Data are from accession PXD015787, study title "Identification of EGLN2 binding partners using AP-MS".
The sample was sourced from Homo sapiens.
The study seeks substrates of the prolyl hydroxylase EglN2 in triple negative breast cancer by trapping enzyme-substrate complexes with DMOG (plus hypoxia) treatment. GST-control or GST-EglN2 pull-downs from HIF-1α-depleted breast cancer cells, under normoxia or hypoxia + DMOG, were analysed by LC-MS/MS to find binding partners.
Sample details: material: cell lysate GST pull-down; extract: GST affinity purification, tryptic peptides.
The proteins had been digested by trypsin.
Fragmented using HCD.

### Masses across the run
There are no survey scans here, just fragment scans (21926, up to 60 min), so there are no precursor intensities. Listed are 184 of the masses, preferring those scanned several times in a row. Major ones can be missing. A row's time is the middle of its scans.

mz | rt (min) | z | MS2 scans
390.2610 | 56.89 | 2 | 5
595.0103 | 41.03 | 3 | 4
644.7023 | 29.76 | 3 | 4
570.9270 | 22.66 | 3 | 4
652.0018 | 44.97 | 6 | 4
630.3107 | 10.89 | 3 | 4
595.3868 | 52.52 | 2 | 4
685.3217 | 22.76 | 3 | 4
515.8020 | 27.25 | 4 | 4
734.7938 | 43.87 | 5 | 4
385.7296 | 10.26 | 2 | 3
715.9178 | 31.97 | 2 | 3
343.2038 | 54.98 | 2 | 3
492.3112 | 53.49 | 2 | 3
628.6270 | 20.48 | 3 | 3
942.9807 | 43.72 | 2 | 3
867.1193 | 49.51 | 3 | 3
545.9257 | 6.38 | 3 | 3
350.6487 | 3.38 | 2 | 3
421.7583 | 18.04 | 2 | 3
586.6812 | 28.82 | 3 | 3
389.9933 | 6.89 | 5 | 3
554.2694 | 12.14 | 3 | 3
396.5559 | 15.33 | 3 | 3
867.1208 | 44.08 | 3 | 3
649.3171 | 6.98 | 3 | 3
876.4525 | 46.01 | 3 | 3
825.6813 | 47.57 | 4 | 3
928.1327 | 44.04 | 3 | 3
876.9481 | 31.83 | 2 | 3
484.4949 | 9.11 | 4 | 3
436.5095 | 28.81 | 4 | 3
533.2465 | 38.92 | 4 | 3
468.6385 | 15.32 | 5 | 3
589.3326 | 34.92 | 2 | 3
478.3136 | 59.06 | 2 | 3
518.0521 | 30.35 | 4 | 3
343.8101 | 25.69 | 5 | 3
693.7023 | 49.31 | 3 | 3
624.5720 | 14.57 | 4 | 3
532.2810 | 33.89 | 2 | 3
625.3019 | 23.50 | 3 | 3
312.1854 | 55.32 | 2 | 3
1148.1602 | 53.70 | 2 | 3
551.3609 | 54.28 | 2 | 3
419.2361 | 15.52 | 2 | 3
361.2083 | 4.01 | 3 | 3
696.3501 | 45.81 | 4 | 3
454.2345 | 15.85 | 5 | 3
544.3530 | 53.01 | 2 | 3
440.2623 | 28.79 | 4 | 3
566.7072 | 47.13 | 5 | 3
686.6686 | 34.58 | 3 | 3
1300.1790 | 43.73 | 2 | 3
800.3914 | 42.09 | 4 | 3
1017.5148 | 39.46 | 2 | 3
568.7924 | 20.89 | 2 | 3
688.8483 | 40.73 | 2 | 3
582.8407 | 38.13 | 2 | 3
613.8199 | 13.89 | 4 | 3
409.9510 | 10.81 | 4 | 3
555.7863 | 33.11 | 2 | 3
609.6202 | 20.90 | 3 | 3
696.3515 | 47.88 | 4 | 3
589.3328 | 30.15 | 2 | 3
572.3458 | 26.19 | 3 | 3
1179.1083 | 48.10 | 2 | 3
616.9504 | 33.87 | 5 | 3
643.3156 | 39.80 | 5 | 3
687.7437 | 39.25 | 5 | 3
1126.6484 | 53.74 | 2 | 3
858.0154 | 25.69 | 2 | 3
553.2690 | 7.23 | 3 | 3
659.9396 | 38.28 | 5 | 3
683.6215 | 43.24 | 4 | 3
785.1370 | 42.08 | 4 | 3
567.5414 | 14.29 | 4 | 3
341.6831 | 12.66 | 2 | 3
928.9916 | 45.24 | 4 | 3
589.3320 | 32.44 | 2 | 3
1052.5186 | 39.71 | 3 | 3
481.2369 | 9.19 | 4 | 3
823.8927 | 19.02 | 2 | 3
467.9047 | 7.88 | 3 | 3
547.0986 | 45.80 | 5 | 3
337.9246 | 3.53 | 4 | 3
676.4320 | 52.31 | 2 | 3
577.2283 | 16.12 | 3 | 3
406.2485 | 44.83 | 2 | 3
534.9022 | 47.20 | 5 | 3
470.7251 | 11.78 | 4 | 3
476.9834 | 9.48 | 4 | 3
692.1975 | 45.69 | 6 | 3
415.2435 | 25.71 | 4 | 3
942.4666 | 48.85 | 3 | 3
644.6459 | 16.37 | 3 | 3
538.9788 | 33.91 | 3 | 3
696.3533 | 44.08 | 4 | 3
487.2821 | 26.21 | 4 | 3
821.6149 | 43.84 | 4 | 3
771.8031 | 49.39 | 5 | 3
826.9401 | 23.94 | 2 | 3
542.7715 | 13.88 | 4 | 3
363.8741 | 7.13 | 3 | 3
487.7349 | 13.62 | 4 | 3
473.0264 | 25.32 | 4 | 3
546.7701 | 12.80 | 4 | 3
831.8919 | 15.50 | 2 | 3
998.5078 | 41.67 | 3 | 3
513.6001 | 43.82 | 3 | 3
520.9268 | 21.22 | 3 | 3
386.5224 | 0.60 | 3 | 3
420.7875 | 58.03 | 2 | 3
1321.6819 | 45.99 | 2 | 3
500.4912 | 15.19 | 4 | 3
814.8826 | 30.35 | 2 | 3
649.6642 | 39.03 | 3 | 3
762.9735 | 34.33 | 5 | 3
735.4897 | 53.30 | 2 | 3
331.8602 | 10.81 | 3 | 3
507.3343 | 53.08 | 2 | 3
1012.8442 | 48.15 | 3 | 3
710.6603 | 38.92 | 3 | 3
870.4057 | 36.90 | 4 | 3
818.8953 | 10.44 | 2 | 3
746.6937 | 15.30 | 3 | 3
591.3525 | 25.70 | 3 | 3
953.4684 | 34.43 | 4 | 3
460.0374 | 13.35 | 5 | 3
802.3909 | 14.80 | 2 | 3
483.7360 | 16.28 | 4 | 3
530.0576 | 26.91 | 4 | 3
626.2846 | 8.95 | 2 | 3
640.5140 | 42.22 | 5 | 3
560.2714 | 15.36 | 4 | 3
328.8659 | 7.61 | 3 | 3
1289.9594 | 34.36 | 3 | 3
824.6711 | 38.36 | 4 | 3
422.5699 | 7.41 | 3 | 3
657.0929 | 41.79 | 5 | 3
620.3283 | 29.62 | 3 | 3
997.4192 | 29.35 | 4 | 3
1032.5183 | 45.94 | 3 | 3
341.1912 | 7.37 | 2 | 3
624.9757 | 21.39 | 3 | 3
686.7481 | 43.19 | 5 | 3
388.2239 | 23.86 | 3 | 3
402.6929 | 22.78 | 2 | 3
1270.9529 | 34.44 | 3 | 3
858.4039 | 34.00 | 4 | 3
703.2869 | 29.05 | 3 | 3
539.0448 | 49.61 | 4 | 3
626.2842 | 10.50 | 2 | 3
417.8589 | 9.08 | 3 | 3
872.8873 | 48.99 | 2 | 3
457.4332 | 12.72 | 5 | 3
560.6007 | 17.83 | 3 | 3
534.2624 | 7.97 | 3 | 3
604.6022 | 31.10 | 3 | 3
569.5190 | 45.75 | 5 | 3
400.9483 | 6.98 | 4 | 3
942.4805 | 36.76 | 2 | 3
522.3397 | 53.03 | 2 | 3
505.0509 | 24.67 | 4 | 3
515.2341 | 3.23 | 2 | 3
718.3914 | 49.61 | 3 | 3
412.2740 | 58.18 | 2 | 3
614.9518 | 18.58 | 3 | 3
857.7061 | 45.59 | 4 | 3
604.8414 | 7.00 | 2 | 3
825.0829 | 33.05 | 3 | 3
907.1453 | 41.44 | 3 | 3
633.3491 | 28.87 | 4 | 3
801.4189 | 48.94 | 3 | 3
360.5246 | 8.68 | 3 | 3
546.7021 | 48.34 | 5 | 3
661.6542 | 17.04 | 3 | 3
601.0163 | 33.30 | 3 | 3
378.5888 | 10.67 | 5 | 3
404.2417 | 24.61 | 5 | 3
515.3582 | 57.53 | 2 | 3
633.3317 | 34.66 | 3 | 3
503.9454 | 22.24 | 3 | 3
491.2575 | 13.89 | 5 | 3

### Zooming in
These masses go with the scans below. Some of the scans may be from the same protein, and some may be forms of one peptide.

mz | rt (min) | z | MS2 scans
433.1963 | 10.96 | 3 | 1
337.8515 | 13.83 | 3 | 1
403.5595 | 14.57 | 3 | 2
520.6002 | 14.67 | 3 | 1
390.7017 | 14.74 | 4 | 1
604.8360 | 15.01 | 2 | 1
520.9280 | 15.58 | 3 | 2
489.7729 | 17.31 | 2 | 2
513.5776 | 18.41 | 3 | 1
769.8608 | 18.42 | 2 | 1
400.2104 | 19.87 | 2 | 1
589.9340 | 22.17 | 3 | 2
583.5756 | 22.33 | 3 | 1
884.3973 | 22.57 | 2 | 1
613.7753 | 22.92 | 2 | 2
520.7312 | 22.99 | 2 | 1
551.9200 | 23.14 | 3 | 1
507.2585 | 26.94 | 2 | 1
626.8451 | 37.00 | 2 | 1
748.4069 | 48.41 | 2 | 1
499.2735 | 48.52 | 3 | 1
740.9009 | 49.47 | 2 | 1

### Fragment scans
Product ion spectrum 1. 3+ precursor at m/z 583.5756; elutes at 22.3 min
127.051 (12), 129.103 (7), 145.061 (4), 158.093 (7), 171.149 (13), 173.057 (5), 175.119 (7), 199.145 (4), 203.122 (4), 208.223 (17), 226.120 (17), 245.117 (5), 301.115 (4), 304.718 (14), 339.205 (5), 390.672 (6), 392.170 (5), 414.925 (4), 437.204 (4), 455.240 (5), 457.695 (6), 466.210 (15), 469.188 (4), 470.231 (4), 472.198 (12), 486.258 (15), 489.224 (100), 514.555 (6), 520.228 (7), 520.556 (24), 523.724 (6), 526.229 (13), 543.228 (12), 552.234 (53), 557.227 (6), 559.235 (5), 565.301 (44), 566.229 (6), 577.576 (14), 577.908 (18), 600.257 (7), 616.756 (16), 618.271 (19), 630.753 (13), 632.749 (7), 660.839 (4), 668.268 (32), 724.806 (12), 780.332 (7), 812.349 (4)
Peak assignments:
175.119,y1
392.170,y3
489.224,y4
245.117,y4++
618.271,y5
812.349,y7
632.749,y10++
668.268,y11++
724.806,y12++
526.229,y13+++
173.057,b2
301.115,b3
566.229,b10++
630.753,b11++
158.093,y1-NH3
472.198,y4-NH3
600.257,y5-H2O
780.332,y13-NH3++
557.227,b10-H2O++
145.061,a2
577.576,precursor-H2O+++
577.908,precursor-NH3+++
Top hit: GDQIAWVEGHEPGC(cam)R, carrying a calcium ion in place of two protons (+37.947 Da) at an undetermined site
Confidence in the match: 90%

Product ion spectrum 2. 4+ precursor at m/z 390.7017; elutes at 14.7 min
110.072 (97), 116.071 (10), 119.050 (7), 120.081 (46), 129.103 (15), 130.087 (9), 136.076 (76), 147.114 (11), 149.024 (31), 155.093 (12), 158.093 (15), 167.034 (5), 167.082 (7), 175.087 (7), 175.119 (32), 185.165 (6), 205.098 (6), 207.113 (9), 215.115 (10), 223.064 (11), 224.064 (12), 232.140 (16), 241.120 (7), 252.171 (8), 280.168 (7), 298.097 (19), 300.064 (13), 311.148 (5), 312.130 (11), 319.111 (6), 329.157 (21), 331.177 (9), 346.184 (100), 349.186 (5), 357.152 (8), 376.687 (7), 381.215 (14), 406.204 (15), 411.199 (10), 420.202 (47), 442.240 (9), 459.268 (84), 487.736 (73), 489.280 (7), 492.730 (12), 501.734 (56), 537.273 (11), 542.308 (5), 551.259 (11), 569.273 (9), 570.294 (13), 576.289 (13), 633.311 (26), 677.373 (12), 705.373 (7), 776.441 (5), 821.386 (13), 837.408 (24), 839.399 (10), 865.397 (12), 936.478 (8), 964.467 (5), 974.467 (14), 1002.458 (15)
Peak assignments:
175.119,y1
232.140,y2
346.184,y3
459.268,y4
298.097,b2
376.687,b7++
839.399,b8
420.202,b8++
1002.458,b9
501.734,b9++
158.093,y1-NH3
215.115,y2-NH3
329.157,y3-NH3
442.240,y4-NH3
821.386,b8-H2O
411.199,b8-H2O++
492.730,b9-H2O++
974.467,a9
110.072,imm. H
136.076,imm. Y
Top hit: HC(cam)AGRLGSYVINGR
Confidence in the match: 99%

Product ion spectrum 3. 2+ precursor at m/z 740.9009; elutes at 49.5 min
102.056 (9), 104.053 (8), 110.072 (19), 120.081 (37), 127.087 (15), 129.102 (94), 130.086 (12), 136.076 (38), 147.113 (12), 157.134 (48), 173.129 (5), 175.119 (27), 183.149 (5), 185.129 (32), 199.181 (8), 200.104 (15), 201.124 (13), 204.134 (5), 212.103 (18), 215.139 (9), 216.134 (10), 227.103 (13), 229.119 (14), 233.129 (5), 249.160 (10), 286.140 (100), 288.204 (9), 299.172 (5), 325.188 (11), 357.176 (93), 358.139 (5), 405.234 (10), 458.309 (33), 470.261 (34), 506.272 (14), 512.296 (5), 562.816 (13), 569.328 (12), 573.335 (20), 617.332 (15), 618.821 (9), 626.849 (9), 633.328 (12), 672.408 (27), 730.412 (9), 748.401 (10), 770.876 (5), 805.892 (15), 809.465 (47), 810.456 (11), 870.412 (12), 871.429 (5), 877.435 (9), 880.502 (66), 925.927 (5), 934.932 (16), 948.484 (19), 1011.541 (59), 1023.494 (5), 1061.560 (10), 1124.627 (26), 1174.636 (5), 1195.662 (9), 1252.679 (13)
Peak assignments:
175.119,y1
288.204,y2
458.309,y4
573.335,y5
672.408,y6
809.465,y7
405.234,y7++
880.502,y8
1011.541,y9
506.272,y9++
1124.627,y10
562.816,y10++
1195.662,y11
1252.679,y12
626.849,y12++
229.119,b2
286.140,b3
357.176,b4
470.261,b5
1023.494,b10
201.124,a2
157.134,internal-AL-CO
185.129,internal-AL
104.053,imm. M
110.072,imm. H
Top hit: (fo)-SIGALMAHVDAVIR
Confidence in the match: 60%
Alternatives: S(fo)IGALMAHVDAVIR (confidence 25%)
Localization is not certain.

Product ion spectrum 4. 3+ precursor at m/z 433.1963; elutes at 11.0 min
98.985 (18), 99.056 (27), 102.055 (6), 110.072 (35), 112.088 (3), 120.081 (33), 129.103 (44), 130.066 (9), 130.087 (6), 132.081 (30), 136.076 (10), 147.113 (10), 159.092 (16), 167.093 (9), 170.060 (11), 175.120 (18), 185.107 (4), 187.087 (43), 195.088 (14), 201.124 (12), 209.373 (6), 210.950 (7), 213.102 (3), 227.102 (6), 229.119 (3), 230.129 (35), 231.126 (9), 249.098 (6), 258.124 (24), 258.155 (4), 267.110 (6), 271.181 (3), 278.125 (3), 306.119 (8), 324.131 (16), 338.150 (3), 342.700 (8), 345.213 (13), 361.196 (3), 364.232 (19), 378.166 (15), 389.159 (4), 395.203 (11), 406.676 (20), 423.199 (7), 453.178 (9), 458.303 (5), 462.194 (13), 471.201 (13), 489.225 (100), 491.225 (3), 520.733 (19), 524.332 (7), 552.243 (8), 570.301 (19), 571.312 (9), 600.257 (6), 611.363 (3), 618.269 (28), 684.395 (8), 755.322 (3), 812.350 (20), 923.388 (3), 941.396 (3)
Relative to scan 1, the neutral mass is about 451.14 Da lighter. Shared peaks include that scan's y1, y4, y5 and y7.
Peak assignments:
175.120,y1
489.225,y4
618.269,y5
755.322,y6
378.166,y6++
812.350,y7
406.676,y7++
941.396,y8
471.201,y8++
520.733,y9++
258.124,b2
600.257,y5-H2O
923.388,y8-H2O
462.194,y8-H2O++
230.129,a2
167.093,internal-GH-CO
195.088,internal-GH
201.124,internal-VE-CO
227.102,internal-EP
229.119,internal-VE
249.098,internal-HE-H2O
267.110,internal-HE
306.119,internal-EGH-H2O
324.131,internal-EGH
423.199,internal-VEGH
102.055,imm. E
110.072,imm. H
112.088,imm. R-NH3
159.092,imm. W
Top hit: AWVEGHEPGC(cam)R
Confidence in the match: 99%

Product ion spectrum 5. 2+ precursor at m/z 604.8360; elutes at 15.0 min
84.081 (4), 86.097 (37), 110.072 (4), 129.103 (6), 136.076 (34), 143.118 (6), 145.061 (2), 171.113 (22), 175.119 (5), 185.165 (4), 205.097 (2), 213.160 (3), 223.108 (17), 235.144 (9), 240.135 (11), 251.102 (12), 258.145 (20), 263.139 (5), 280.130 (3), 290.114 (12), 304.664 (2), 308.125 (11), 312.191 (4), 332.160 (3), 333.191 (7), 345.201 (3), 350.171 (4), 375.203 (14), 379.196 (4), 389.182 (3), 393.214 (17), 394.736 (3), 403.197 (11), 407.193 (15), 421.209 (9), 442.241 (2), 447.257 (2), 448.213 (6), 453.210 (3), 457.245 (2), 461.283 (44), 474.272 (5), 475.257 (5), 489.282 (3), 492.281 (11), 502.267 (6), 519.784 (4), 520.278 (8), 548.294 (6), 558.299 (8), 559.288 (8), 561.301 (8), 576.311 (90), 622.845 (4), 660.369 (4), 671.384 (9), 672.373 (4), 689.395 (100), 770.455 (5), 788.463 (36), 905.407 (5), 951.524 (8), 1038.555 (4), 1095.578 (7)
Peak assignments:
461.283,y4
576.311,y5
689.395,y6
345.201,y6++
788.463,y7
394.736,y7++
951.524,y8
1038.555,y9
519.784,y9++
1095.578,y10
548.294,y10++
171.113,b2
258.145,b3
421.209,b4
520.278,b5
129.103,y1-H2O
558.299,y5-H2O
559.288,y5-NH3
671.384,y6-H2O
672.373,y6-NH3
770.455,y7-H2O
240.135,b3-H2O
403.197,b4-H2O
502.267,b5-H2O
143.118,a2
393.214,a4
492.281,a5
145.061,internal-GS
185.165,internal-VI-CO
213.160,internal-VI
223.108,internal-SY-CO
235.144,internal-YV-CO
251.102,internal-SY
263.139,internal-YV
290.114,internal-GSY-H2O
308.125,internal-GSY
332.160,internal-SYV-H2O
350.171,internal-SYV
407.193,internal-GSYV
442.241,internal-IN(deam)GR
84.081,imm. K-NH3
86.097,imm. L/I
136.076,imm. Y
Top hit: LGSYVIN(deam)GRTK
Confidence in the match: 99%

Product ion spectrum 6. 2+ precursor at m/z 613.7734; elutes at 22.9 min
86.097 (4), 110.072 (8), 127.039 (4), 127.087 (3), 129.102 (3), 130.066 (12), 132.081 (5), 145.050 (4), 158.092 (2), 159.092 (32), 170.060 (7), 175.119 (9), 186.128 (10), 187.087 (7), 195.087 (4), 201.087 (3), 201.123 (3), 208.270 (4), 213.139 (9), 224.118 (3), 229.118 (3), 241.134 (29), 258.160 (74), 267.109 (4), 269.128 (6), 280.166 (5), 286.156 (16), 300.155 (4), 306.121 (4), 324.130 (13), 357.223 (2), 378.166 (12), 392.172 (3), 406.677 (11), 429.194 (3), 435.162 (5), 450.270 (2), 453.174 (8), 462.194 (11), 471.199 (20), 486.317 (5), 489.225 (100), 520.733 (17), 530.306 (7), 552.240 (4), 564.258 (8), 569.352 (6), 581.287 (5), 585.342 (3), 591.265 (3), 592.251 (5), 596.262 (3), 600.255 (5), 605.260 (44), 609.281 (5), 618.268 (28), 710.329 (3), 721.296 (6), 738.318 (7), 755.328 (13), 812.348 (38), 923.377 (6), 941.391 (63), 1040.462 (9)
Compared with scan 4, this peptide measures about 71.03 Da lighter. Shared peaks include scan 4's y5, y6, y6++, y7, y7++, y8, y8++ and y9++.
Peak assignments:
175.119,y1
392.172,y3
489.225,y4
618.268,y5
755.328,y6
378.166,y6++
812.348,y7
406.677,y7++
941.391,y8
471.199,y8++
1040.462,y9
520.733,y9++
286.156,b2
609.281,b5
738.318,b6
158.092,y1-NH3
600.255,y5-H2O
923.377,y8-H2O
462.194,y8-H2O++
591.265,b5-H2O
258.160,a2
581.287,a5
710.329,a6
605.260,precursor-NH3++
195.087,internal-GH
201.123,internal-VE-CO
229.118,internal-VE
267.109,internal-HE
306.121,internal-EGH-H2O
324.130,internal-EGH
453.174,internal-EGHE
110.072,imm. H
159.092,imm. W
Top hit: WVEGHEPGC(cam)R
Confidence in the match: 99%

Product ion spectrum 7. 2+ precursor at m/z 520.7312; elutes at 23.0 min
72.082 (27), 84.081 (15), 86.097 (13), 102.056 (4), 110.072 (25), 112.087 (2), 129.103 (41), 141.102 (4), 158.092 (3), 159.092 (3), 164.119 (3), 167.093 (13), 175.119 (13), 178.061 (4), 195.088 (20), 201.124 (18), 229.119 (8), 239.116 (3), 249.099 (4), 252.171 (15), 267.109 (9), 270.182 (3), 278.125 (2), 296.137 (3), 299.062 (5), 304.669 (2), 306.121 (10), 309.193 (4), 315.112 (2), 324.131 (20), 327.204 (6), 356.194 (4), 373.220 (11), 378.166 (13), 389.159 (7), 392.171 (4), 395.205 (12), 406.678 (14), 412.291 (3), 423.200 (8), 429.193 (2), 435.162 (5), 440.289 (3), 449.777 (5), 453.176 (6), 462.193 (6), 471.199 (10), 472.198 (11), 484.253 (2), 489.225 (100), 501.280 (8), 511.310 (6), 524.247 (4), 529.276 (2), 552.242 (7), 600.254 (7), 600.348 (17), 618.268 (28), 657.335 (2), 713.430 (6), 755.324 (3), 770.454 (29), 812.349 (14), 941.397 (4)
Compared with scan 6, the neutral mass is about 186.08 Da lighter. The peaks in common include scan 6's y4, y5, y6, y6++, y7, y7++, y8 and y8++. Moved by the same mass: scan 6's b5 to 423.200 (b4 here), b6 to 552.242 (b5 here).
Peak assignments:
175.119,y1
392.171,y3
489.225,y4
618.268,y5
755.324,y6
378.166,y6++
812.349,y7
406.678,y7++
941.397,y8
471.199,y8++
229.119,b2
423.200,b4
552.242,b5
158.092,y1-NH3
472.198,y4-NH3
600.254,y5-H2O
462.193,y8-H2O++
201.124,a2
395.205,a4
524.247,a5
167.093,internal-GH-CO
195.088,internal-GH
239.116,internal-HE-CO
249.099,internal-HE-H2O
267.109,internal-HE
306.121,internal-EGH-H2O
315.112,internal-PGC(cam)
324.131,internal-EGH
453.176,internal-EGHE
72.082,imm. V
102.056,imm. E
110.072,imm. H
112.087,imm. R-NH3
Top hit: VEGHEPGC(cam)R
Confidence in the match: 99%

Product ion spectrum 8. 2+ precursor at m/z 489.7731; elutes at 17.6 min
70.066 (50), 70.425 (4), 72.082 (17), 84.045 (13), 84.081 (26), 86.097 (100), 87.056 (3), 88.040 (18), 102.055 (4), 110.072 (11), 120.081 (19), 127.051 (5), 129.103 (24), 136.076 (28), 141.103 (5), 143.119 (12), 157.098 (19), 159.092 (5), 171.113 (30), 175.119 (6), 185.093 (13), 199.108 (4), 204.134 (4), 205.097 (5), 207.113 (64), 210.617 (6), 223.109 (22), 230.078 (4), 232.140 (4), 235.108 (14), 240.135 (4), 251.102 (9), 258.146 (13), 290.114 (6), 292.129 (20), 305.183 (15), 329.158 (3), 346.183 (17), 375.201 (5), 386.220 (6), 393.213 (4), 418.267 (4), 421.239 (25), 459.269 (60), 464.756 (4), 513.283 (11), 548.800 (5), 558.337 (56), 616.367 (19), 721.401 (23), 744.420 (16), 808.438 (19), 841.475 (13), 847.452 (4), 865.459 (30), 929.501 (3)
Relative to scan 2, the neutral mass is about 581.25 Da lighter. Recurring here: scan 2's y1, y2, y3 and y4. Shifted by that mass: scan 2's b8 to 258.146 (b3 here).
Peak assignments:
175.119,y1
232.140,y2
346.183,y3
459.269,y4
558.337,y5
721.401,y6
808.438,y7
865.459,y8
171.113,b2
258.146,b3
329.158,y3-NH3
847.452,y8-H2O
240.135,b3-H2O
143.119,a2
223.109,internal-SY-CO
251.102,internal-SY
72.082,imm. V
86.097,imm. L/I
87.056,imm. N
136.076,imm. Y
Top hit: LGSYVINGR
Confidence in the match: 99%

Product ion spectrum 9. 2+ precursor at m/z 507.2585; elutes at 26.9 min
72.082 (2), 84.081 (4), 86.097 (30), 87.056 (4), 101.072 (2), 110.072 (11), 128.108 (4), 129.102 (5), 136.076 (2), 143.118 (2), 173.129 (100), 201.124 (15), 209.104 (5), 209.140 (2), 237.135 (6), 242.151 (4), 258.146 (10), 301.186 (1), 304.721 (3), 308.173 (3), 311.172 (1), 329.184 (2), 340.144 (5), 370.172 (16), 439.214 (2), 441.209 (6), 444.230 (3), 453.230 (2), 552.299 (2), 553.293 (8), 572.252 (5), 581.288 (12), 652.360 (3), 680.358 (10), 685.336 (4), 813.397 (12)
Peak assignments:
370.172,y3
441.209,y4
572.252,y5
685.336,y6
813.397,y8
201.124,b2
258.146,b3
329.184,b4
311.172,b4-H2O
173.129,a2
301.186,a4
209.104,internal-AH
209.140,internal-HV-CO
237.135,internal-HV
242.151,internal-IGA
308.173,internal-AHV
340.144,internal-MAH
439.214,internal-MAHV
453.230,internal-LMAH
72.082,imm. V
86.097,imm. L/I
110.072,imm. H
Top hit: SIGALMAHVD
Confidence in the match: 99%

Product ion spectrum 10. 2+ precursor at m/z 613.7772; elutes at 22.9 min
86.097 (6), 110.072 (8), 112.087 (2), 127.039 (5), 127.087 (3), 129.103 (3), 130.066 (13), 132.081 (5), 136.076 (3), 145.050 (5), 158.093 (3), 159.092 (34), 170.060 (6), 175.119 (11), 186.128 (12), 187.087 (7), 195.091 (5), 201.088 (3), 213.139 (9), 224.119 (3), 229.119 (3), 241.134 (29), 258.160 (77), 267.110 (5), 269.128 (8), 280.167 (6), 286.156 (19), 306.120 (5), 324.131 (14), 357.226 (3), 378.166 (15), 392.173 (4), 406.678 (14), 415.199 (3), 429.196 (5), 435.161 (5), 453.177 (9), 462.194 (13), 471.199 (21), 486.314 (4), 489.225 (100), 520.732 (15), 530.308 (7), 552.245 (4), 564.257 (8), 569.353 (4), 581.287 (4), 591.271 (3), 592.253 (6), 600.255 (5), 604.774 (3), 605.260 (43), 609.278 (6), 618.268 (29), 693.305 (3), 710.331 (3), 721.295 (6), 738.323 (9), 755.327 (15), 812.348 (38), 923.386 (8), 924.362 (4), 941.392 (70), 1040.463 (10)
The same precursor as scan 6 and at about the same time. Recurring here: that scan's y6, y6++, y7, y7++, y8, y8++, y9 and y9++.
Peak assignments:
175.119,y1
392.173,y3
489.225,y4
618.268,y5
755.327,y6
378.166,y6++
812.348,y7
406.678,y7++
941.392,y8
471.199,y8++
1040.463,y9
520.732,y9++
286.156,b2
415.199,b3
609.278,b5
738.323,b6
158.093,y1-NH3
600.255,y5-H2O
923.386,y8-H2O
924.362,y8-NH3
462.194,y8-H2O++
591.271,b5-H2O
258.160,a2
581.287,a5
710.331,a6
604.774,precursor-H2O++
605.260,precursor-NH3++
229.119,internal-VE
267.110,internal-HE
306.120,internal-EGH-H2O
324.131,internal-EGH
453.177,internal-EGHE
110.072,imm. H
112.087,imm. R-NH3
159.092,imm. W
Top hit: WVEGHEPGC(cam)R
Confidence in the match: 90%

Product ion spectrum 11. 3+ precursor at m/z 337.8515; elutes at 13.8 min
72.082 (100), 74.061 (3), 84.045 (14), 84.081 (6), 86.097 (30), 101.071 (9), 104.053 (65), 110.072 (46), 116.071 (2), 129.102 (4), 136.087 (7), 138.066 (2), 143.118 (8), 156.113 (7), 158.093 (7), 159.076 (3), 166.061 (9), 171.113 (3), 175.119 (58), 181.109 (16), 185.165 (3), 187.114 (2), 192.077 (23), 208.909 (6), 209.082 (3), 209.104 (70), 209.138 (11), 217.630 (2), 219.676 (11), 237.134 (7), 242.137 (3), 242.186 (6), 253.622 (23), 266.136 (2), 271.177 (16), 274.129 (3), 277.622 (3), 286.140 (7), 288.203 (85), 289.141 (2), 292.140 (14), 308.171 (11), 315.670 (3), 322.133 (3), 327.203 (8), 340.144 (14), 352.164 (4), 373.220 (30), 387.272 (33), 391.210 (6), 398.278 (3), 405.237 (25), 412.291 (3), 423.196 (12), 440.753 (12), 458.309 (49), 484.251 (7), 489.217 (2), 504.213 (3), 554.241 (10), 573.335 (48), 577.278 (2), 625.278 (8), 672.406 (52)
Peak assignments:
175.119,y1
288.203,y2
387.272,y3
458.309,y4
573.335,y5
672.406,y6
405.237,y7++
440.753,y8++
340.144,b3
554.241,b5
277.622,b5++
625.278,b6
158.093,y1-NH3
271.177,y2-NH3
322.133,b3-H2O
143.118,internal-AV-CO
171.113,internal-AV
181.109,internal-AH-CO
209.104,internal-AH
237.134,internal-HV
286.140,internal-VDA
308.171,internal-AHV
352.164,internal-HVD
423.196,internal-AHVD
72.082,imm. V
86.097,imm. L/I
104.053,imm. M
110.072,imm. H
Top hit: MAHVDAVIR
Confidence in the match: 99%

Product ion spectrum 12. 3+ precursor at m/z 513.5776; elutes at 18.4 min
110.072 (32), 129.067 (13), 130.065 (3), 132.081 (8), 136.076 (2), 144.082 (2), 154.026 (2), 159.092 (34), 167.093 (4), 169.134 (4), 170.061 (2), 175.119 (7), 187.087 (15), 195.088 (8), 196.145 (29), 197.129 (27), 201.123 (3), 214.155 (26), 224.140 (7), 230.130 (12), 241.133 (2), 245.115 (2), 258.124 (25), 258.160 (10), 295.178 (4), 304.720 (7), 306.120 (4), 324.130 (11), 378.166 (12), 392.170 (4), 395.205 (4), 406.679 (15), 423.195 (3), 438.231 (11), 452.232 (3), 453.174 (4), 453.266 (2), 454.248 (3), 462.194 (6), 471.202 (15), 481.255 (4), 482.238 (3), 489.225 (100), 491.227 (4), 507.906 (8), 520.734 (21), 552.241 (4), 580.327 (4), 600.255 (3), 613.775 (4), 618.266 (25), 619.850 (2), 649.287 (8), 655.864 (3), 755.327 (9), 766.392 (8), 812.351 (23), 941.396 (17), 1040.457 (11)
Compared with scan 4, the neutral mass is about 241.14 Da heavier. Recurring here: that scan's y5, y6, y6++, y7, y7++, y8, y8++ and y9++.
Peak assignments:
175.119,y1
392.170,y3
489.225,y4
245.115,y4++
618.266,y5
755.327,y6
378.166,y6++
812.351,y7
406.679,y7++
941.396,y8
471.202,y8++
1040.457,y9
520.734,y9++
613.775,y10++
649.287,y11++
600.255,y5-H2O
462.194,y8-H2O++
224.140,b2-H2O
295.178,b3-H2O
481.255,b4-H2O
482.238,b4-NH3
580.327,b5-H2O
766.392,b7-H2O
452.232,b8-H2O++
214.155,a2
507.906,precursor-NH3+++
167.093,internal-GH-CO
195.088,internal-GH
230.130,internal-AW-CO
258.124,internal-AW
306.120,internal-EGH-H2O
324.130,internal-EGH
453.174,internal-EGHE
110.072,imm. H
159.092,imm. W
Top hit: QIAWVEGHEPGC(cam)R
Confidence in the match: 99%

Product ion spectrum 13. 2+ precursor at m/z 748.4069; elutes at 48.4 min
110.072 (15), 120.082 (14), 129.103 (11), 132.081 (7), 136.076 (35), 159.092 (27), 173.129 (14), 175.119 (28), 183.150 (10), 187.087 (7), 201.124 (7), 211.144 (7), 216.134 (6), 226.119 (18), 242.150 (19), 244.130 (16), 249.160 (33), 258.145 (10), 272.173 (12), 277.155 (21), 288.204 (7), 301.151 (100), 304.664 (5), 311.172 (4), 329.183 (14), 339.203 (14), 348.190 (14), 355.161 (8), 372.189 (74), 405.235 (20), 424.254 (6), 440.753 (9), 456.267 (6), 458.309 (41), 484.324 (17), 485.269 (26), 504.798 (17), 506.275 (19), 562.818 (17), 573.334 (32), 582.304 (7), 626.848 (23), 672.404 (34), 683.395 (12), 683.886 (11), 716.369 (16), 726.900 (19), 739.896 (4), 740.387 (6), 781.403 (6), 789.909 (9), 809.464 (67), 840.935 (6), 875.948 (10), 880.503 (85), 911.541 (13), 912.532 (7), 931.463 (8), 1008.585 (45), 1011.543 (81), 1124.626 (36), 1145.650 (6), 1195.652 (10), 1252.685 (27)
Against scan 11, the neutral mass is about 484.27 Da heavier. Recurring here: scan 11's y1, y2, y4, y5, y6, y7++ and y8++.
Peak assignments:
175.119,y1
288.204,y2
458.309,y4
573.334,y5
672.404,y6
809.464,y7
405.235,y7++
880.503,y8
440.753,y8++
1011.543,y9
506.275,y9++
1124.626,y10
562.818,y10++
1252.685,y12
626.848,y12++
683.395,y13++
244.130,b2
301.151,b3
372.189,b4
485.269,b5
226.119,b2-H2O
216.134,a2
739.896,precursor-NH3++
242.150,internal-IGA
110.072,imm. H
Top hit: (carb)-SIGALMAHVDAVIR
Confidence in the match: 90%

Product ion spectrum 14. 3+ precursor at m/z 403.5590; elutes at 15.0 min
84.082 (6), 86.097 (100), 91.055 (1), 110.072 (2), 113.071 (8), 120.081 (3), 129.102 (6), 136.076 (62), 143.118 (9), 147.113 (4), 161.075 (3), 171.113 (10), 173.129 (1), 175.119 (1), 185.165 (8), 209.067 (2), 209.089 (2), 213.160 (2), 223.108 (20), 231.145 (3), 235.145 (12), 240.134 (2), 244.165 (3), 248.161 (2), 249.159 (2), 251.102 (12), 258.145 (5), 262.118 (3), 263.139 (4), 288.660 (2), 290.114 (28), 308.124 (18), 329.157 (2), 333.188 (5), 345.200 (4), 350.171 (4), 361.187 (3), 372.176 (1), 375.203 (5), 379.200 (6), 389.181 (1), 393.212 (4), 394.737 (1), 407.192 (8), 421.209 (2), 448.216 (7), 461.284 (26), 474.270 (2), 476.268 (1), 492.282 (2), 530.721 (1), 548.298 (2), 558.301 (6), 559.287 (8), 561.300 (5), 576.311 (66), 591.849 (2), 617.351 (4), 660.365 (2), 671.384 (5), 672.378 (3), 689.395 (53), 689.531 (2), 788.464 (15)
Same neutral mass as scan 5, at another charge and at about the same time. Shared peaks include scan 5's b4, y4, y5, y6, y6++, y7, y7++ and y10++.
Peak assignments:
147.113,y1
248.161,y2
461.284,y4
231.145,y4++
576.311,y5
288.660,y5++
689.395,y6
345.200,y6++
788.464,y7
394.737,y7++
476.268,y8++
548.298,y10++
171.113,b2
258.145,b3
421.209,b4
129.102,y1-H2O
558.301,y5-H2O
559.287,y5-NH3
671.384,y6-H2O
672.378,y6-NH3
240.134,b3-H2O
143.118,a2
393.212,a4
185.165,internal-VI-CO
213.160,internal-VI
223.108,internal-SY-CO
235.145,internal-YV-CO
251.102,internal-SY
263.139,internal-YV
290.114,internal-GSY-H2O
308.124,internal-GSY
329.157,internal-N(deam)GR
350.171,internal-SYV
407.192,internal-GSYV
84.082,imm. K-NH3
86.097,imm. L/I
136.076,imm. Y
Top hit: LGSYVIN(deam)GRTK
Confidence in the match: 99%

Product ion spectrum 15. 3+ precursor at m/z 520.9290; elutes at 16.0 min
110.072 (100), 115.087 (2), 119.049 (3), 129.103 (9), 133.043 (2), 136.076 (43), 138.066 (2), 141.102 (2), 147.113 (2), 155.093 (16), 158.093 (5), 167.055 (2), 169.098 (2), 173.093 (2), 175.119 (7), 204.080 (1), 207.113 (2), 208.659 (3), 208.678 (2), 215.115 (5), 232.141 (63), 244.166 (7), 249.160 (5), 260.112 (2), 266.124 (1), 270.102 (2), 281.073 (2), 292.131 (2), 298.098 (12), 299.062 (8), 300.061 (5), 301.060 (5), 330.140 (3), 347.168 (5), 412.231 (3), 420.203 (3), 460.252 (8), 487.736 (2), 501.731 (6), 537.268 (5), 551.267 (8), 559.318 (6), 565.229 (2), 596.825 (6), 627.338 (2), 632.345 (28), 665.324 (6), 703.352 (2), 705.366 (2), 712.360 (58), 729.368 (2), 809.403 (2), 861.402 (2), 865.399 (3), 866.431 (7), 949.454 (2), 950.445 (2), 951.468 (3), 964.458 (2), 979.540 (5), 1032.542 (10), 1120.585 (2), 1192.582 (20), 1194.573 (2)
Against scan 2, this peptide measures about 0.99 Da heavier. The peaks in common include that scan's b2, b8++, b9++, y1 and y2. Moved by the same mass: scan 2's y3 to 347.168, y4 to 460.252.
Peak assignments:
175.119,y1
232.141,y2
347.168,y3
460.252,y4
559.318,y5
866.431,y8
596.825,y11++
632.345,y12++
712.360,y13++
298.098,b2
420.203,b8++
501.731,b9++
551.267,b10++
665.324,b12++
158.093,y1-NH3
215.115,y2-NH3
330.140,y3-NH3
703.352,y13-H2O++
565.229,b5-NH3
270.102,a2
110.072,imm. H
133.043,imm. C(cam)
136.076,imm. Y
Top hit: HC(cam)AGRLGSYVIN(deam)GR
Confidence in the match: 99%

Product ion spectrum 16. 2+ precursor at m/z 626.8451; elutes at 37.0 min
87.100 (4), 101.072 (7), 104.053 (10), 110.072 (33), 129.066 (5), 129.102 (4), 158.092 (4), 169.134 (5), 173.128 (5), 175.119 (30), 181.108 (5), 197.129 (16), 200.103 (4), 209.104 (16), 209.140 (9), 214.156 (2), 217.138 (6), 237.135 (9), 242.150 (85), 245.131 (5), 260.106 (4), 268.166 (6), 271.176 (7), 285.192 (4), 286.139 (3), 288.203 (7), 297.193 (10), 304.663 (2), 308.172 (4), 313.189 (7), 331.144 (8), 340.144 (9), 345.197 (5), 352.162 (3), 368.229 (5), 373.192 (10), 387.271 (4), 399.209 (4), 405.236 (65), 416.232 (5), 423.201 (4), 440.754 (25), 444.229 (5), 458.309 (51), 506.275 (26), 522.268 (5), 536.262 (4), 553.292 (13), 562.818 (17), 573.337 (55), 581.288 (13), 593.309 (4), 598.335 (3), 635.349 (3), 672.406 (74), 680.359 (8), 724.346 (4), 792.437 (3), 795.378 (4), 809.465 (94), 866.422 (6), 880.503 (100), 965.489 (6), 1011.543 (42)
Compared with scan 11, this peptide measures about 241.14 Da heavier. The peaks in common include scan 11's y1, y2, y3, y4, y5, y6, y7++ and y8++. Shifted by that mass: that scan's b3 to 581.288 (b6 here), b5 to 795.378 (b8 here), b6 to 866.422 (b9 here).
Peak assignments:
175.119,y1
288.203,y2
387.271,y3
458.309,y4
573.337,y5
672.406,y6
809.465,y7
405.236,y7++
880.503,y8
440.754,y8++
1011.543,y9
506.275,y9++
562.818,y10++
598.335,y11++
129.066,b2
242.150,b3
373.192,b4
444.229,b5
581.288,b6
680.359,b7
795.378,b8
866.422,b9
965.489,b10
158.092,y1-NH3
271.176,y2-NH3
792.437,y7-NH3
101.072,a2
214.156,a3
345.197,a4
416.232,a5
553.292,a6
181.108,internal-AH-CO
209.104,internal-AH
209.140,internal-HV-CO
217.138,internal-LM-CO
237.135,internal-HV
245.131,internal-LM
286.139,internal-VDA
308.172,internal-AHV
340.144,internal-MAH
352.162,internal-HVD
423.201,internal-AHVD
104.053,imm. M
110.072,imm. H
Top hit: GALMAHVDAVIR
Confidence in the match: 99%

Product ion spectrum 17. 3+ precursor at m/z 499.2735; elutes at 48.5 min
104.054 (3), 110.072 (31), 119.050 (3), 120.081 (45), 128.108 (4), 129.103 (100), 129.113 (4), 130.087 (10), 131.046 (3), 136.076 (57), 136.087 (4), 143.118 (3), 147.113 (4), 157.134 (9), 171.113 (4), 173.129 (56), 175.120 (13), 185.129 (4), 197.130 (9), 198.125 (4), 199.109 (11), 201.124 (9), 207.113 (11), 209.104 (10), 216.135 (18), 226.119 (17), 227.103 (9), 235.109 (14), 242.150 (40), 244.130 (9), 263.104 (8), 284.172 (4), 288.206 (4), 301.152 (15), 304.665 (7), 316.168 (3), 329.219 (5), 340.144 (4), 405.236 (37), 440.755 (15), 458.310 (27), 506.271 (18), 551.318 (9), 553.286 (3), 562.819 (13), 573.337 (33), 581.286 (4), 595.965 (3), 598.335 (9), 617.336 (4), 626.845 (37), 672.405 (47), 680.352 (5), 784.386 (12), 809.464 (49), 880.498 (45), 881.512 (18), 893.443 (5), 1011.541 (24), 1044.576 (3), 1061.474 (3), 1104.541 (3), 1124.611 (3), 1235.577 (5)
The same neutral mass as scan 13, in a different charge state and at about the same time. Shared peaks include scan 13's y7, y7++, y8, y8++, y9, y9++, y10++ and y12++.
Peak assignments:
175.120,y1
288.206,y2
458.310,y4
573.337,y5
672.405,y6
809.464,y7
405.236,y7++
880.498,y8
440.755,y8++
1011.541,y9
506.271,y9++
562.819,y10++
598.335,y11++
626.845,y12++
131.046,b1
244.130,b2
301.152,b3
226.119,b2-H2O
216.135,a2
143.118,internal-IG-CO
157.134,internal-AL-CO
171.113,internal-IG
185.129,internal-AL
209.104,internal-AH
242.150,internal-IGA
316.168,internal-ALM
340.144,internal-MAH
104.054,imm. M
110.072,imm. H
129.113,imm. R
Top hit: (carb)-SIGALMAHVDAVIR
Confidence in the match: 85%

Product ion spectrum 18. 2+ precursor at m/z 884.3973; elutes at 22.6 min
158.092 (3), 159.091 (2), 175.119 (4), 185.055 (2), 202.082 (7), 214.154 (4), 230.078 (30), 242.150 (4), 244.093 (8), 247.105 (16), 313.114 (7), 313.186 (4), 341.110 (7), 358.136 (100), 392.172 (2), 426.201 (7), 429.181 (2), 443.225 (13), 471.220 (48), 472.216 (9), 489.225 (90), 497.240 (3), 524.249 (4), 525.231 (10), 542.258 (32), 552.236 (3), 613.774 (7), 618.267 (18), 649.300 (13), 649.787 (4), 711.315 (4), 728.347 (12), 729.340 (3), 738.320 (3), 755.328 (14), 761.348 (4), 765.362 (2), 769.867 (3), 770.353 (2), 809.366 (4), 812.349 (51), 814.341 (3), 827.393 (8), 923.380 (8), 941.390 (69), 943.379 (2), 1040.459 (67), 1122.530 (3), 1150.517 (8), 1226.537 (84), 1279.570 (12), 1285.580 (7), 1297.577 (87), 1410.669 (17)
Peak assignments:
175.119,y1
392.172,y3
489.225,y4
618.267,y5
755.328,y6
812.349,y7
941.390,y8
1040.459,y9
1226.537,y10
613.774,y10++
1297.577,y11
1410.669,y12
769.867,y13++
230.078,b2
358.136,b3
471.220,b4
542.258,b5
1279.570,b11
158.092,y1-NH3
923.380,y8-H2O
761.348,y13-NH3++
341.110,b3-NH3
524.249,b5-H2O
525.231,b5-NH3
711.315,b6-NH3
202.082,a2
443.225,a4
214.154,internal-QI-CO
242.150,internal-QI
313.186,internal-QIA
472.216,internal-WVEG
159.091,imm. W
Top hit: GD(cam)QIAWVEGHEPGC(cam)R
Confidence in the match: 40%
Alternatives: (cam)-GDQIAWVEGHEPGC(cam)R (confidence 30%)
Localization is not certain.

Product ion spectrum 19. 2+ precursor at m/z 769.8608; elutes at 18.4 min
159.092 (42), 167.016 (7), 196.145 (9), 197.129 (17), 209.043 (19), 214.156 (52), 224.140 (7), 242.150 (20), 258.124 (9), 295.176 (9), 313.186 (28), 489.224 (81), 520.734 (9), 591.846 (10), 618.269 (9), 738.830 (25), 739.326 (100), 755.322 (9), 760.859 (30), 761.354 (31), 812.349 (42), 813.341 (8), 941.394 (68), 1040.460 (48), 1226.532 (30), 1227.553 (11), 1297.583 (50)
The same neutral mass as scan 12, at another charge and at about the same time. Shared peaks include that scan's y4, y5, y6, y7, y8, y9 and y9++.
Peak assignments:
489.224,y4
618.269,y5
755.322,y6
812.349,y7
941.394,y8
1040.460,y9
520.734,y9++
1226.532,y10
1297.583,y11
242.150,b2
313.186,b3
224.140,b2-H2O
295.176,b3-H2O
214.156,a2
760.859,precursor-H2O++
761.354,precursor-NH3++
258.124,internal-AW
159.092,imm. W
Top hit: QIAWVEGHEPGC(cam)R
Confidence in the match: 99%

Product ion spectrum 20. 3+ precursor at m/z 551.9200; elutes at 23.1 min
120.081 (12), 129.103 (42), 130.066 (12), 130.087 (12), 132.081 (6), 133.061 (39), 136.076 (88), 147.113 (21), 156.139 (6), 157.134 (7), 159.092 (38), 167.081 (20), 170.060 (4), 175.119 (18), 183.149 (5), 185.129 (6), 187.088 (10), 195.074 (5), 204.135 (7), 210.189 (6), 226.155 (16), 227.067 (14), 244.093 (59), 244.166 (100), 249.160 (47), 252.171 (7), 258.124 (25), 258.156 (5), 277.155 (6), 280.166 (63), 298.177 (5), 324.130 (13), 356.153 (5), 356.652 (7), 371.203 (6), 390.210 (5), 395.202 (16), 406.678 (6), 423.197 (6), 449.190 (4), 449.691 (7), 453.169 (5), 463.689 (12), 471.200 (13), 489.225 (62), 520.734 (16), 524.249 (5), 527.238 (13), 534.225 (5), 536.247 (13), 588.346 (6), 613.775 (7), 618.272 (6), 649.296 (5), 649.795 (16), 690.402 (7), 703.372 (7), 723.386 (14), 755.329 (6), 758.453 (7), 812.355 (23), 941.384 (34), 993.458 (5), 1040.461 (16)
Against scan 12, this peptide measures about 115.03 Da heavier. Recurring here: that scan's y7, y7++, y8, y8++, y9, y9++, y10++ and y11++.
Peak assignments:
175.119,y1
489.225,y4
618.272,y5
755.329,y6
812.355,y7
406.678,y7++
941.384,y8
471.200,y8++
1040.461,y9
520.734,y9++
613.775,y10++
649.296,y11++
244.093,b2
227.067,b2-NH3
324.130,internal-EGH
423.197,internal-VEGH
159.092,imm. W
Top hit: DQIAWVEGHEPGC(cam)R
Confidence in the match: 99%

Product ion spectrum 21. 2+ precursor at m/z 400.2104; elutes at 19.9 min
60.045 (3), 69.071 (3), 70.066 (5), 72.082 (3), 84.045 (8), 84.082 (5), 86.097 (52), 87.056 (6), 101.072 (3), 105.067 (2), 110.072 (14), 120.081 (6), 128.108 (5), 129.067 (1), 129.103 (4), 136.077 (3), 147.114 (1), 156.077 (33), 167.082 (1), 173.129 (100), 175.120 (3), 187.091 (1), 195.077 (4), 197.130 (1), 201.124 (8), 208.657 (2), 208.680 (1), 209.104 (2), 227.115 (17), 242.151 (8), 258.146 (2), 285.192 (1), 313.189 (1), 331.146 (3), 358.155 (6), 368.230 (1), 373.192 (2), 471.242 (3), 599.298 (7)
Relative to scan 9, the neutral mass is about 214.10 Da lighter. The peaks in common include scan 9's b2 and b3. Shifted by that mass: scan 9's y3 to 156.077 (y1 here), y4 to 227.115 (y2 here), y5 to 358.155 (y3 here), y6 to 471.242 (y4 here), y8 to 599.298 (y6 here).
Peak assignments:
156.077,y1
227.115,y2
358.155,y3
471.242,y4
599.298,y6
201.124,b2
258.146,b3
209.104,y2-H2O
60.045,a1
173.129,a2
101.072,internal-GA-CO
129.067,internal-GA
242.151,internal-IGA
373.192,internal-GALM
86.097,imm. L/I
110.072,imm. H
Top hit: SIGALMAH
Confidence in the match: 99%

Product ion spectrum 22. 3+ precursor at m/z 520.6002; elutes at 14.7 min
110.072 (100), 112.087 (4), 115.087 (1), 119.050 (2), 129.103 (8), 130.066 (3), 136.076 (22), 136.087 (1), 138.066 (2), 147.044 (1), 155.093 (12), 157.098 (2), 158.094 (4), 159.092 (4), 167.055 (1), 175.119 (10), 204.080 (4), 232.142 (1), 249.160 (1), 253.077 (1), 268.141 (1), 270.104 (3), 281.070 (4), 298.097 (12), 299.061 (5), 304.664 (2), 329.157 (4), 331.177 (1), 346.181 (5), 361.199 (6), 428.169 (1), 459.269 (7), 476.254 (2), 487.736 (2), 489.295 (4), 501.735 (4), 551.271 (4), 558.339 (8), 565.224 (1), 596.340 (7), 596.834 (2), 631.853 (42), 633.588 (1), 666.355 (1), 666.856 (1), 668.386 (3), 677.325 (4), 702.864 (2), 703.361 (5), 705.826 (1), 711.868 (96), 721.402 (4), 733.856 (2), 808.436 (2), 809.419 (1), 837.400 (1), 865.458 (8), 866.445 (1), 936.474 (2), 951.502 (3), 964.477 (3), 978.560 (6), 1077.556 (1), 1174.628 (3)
The same neutral mass as scan 2, in a different charge state and at about the same time. The peaks in common include scan 2's b2, b9++, y1, y2, y3 and y4.
Peak assignments:
175.119,y1
232.142,y2
346.181,y3
459.269,y4
558.339,y5
721.402,y6
361.199,y6++
808.436,y7
865.458,y8
596.340,y11++
631.853,y12++
711.868,y13++
298.097,b2
501.735,b9++
551.271,b10++
158.094,y1-NH3
329.157,y3-NH3
1174.628,y11-NH3
702.864,y13-H2O++
703.361,y13-NH3++
565.224,b5-NH3
677.325,b6-H2O
270.104,a2
110.072,imm. H
112.087,imm. R-NH3
136.076,imm. Y
Top hit: HC(cam)AGRLGSYVINGR
Confidence in the match: 99%

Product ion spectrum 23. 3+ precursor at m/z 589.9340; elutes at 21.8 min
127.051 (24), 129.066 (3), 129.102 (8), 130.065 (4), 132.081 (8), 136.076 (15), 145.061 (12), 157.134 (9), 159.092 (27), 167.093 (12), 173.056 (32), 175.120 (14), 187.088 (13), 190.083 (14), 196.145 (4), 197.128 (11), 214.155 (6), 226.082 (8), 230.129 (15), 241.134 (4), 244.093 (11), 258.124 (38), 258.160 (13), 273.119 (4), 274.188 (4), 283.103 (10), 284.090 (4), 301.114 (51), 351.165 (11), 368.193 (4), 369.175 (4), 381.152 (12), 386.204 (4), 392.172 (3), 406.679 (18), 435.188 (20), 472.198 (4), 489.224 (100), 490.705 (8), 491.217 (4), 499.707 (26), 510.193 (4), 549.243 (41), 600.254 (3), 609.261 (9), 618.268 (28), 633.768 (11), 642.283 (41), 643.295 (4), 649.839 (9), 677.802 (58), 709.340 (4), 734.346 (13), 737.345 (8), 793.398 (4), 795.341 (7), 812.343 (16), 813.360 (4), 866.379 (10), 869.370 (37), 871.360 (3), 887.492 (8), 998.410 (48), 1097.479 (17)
Against scan 1, this peptide measures about 19.08 Da heavier. The peaks in common include that scan's b2, b3, y1, y3, y4 and y5. Moved by the same mass, divided by the ion's charge: that scan's y10++ to 642.283, y11++ to 677.802, y12++ to 734.346.
Peak assignments:
175.120,y1
392.172,y3
489.224,y4
618.268,y5
812.343,y6
406.679,y6++
869.370,y7
435.188,y7++
998.410,y8
499.707,y8++
1097.479,y9
549.243,y9++
642.283,y10++
677.802,y11++
734.346,y12++
173.056,b2
301.114,b3
472.198,y4-NH3
600.254,y5-H2O
490.705,y8-H2O++
633.768,y10-NH3++
283.103,b3-H2O
284.090,b3-NH3
145.061,a2
273.119,a3
230.129,internal-AW-CO
244.093,internal-DQ
258.124,internal-AW
381.152,internal-EGH(cam)
510.193,internal-EGH(cam)E
159.092,imm. W
Top hit: GDQIAWVEGH(cam)EPGC(cam)R
Confidence in the match: 90%

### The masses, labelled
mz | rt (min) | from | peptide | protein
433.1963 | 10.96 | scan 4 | AWVEGHEPGC(cam)R | EGLN2
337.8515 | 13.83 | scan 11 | MAHVDAVIR | EGLN2
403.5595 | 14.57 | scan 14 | LGSYVIN(deam)GRTK | EGLN2
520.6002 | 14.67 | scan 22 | HC(cam)AGRLGSYVINGR | EGLN2
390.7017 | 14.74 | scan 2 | HC(cam)AGRLGSYVINGR | EGLN2
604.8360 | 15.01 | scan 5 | LGSYVIN(deam)GRTK | EGLN2
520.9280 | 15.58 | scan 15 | HC(cam)AGRLGSYVIN(deam)GR | EGLN2
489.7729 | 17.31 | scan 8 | LGSYVINGR | EGLN2
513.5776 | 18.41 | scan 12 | QIAWVEGHEPGC(cam)R | EGLN2
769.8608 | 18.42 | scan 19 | QIAWVEGHEPGC(cam)R | EGLN2
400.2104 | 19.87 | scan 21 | SIGALMAH | EGLN2
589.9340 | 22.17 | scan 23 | GDQIAWVEGH(cam)EPGC(cam)R | EGLN2
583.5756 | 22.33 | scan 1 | GDQIAWVEGHEPGC(cam)R with a calcium ion in place of two protons (+37.947 Da); the site is not settled | EGLN2
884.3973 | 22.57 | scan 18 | GD(cam)QIAWVEGHEPGC(cam)R (only a guess) | EGLN2, if the peptide is right
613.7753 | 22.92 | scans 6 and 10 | WVEGHEPGC(cam)R | EGLN2
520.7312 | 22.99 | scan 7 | VEGHEPGC(cam)R | EGLN2
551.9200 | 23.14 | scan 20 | DQIAWVEGHEPGC(cam)R | EGLN2
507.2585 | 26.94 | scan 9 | SIGALMAHVD | EGLN2
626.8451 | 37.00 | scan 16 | GALMAHVDAVIR | EGLN2
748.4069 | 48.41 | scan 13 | (carb)-SIGALMAHVDAVIR | EGLN2
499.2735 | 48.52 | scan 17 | (carb)-SIGALMAHVDAVIR | EGLN2
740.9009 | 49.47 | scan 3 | (fo)-SIGALMAHVDAVIR (site uncertain) | EGLN2

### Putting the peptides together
- Scans 1, 2, 3, 4, 5, 6, 7, 8, 9, 10, 11, 12, 13, 14, 15, 16, 17, 19, 20, 21, 22 and 23: 14 peptides of Prolyl hydroxylase EGLN2 (EGLN2, Q96KS0). These scans cover residues 237-281 of its 407 residues. Scan 18 may belong here too.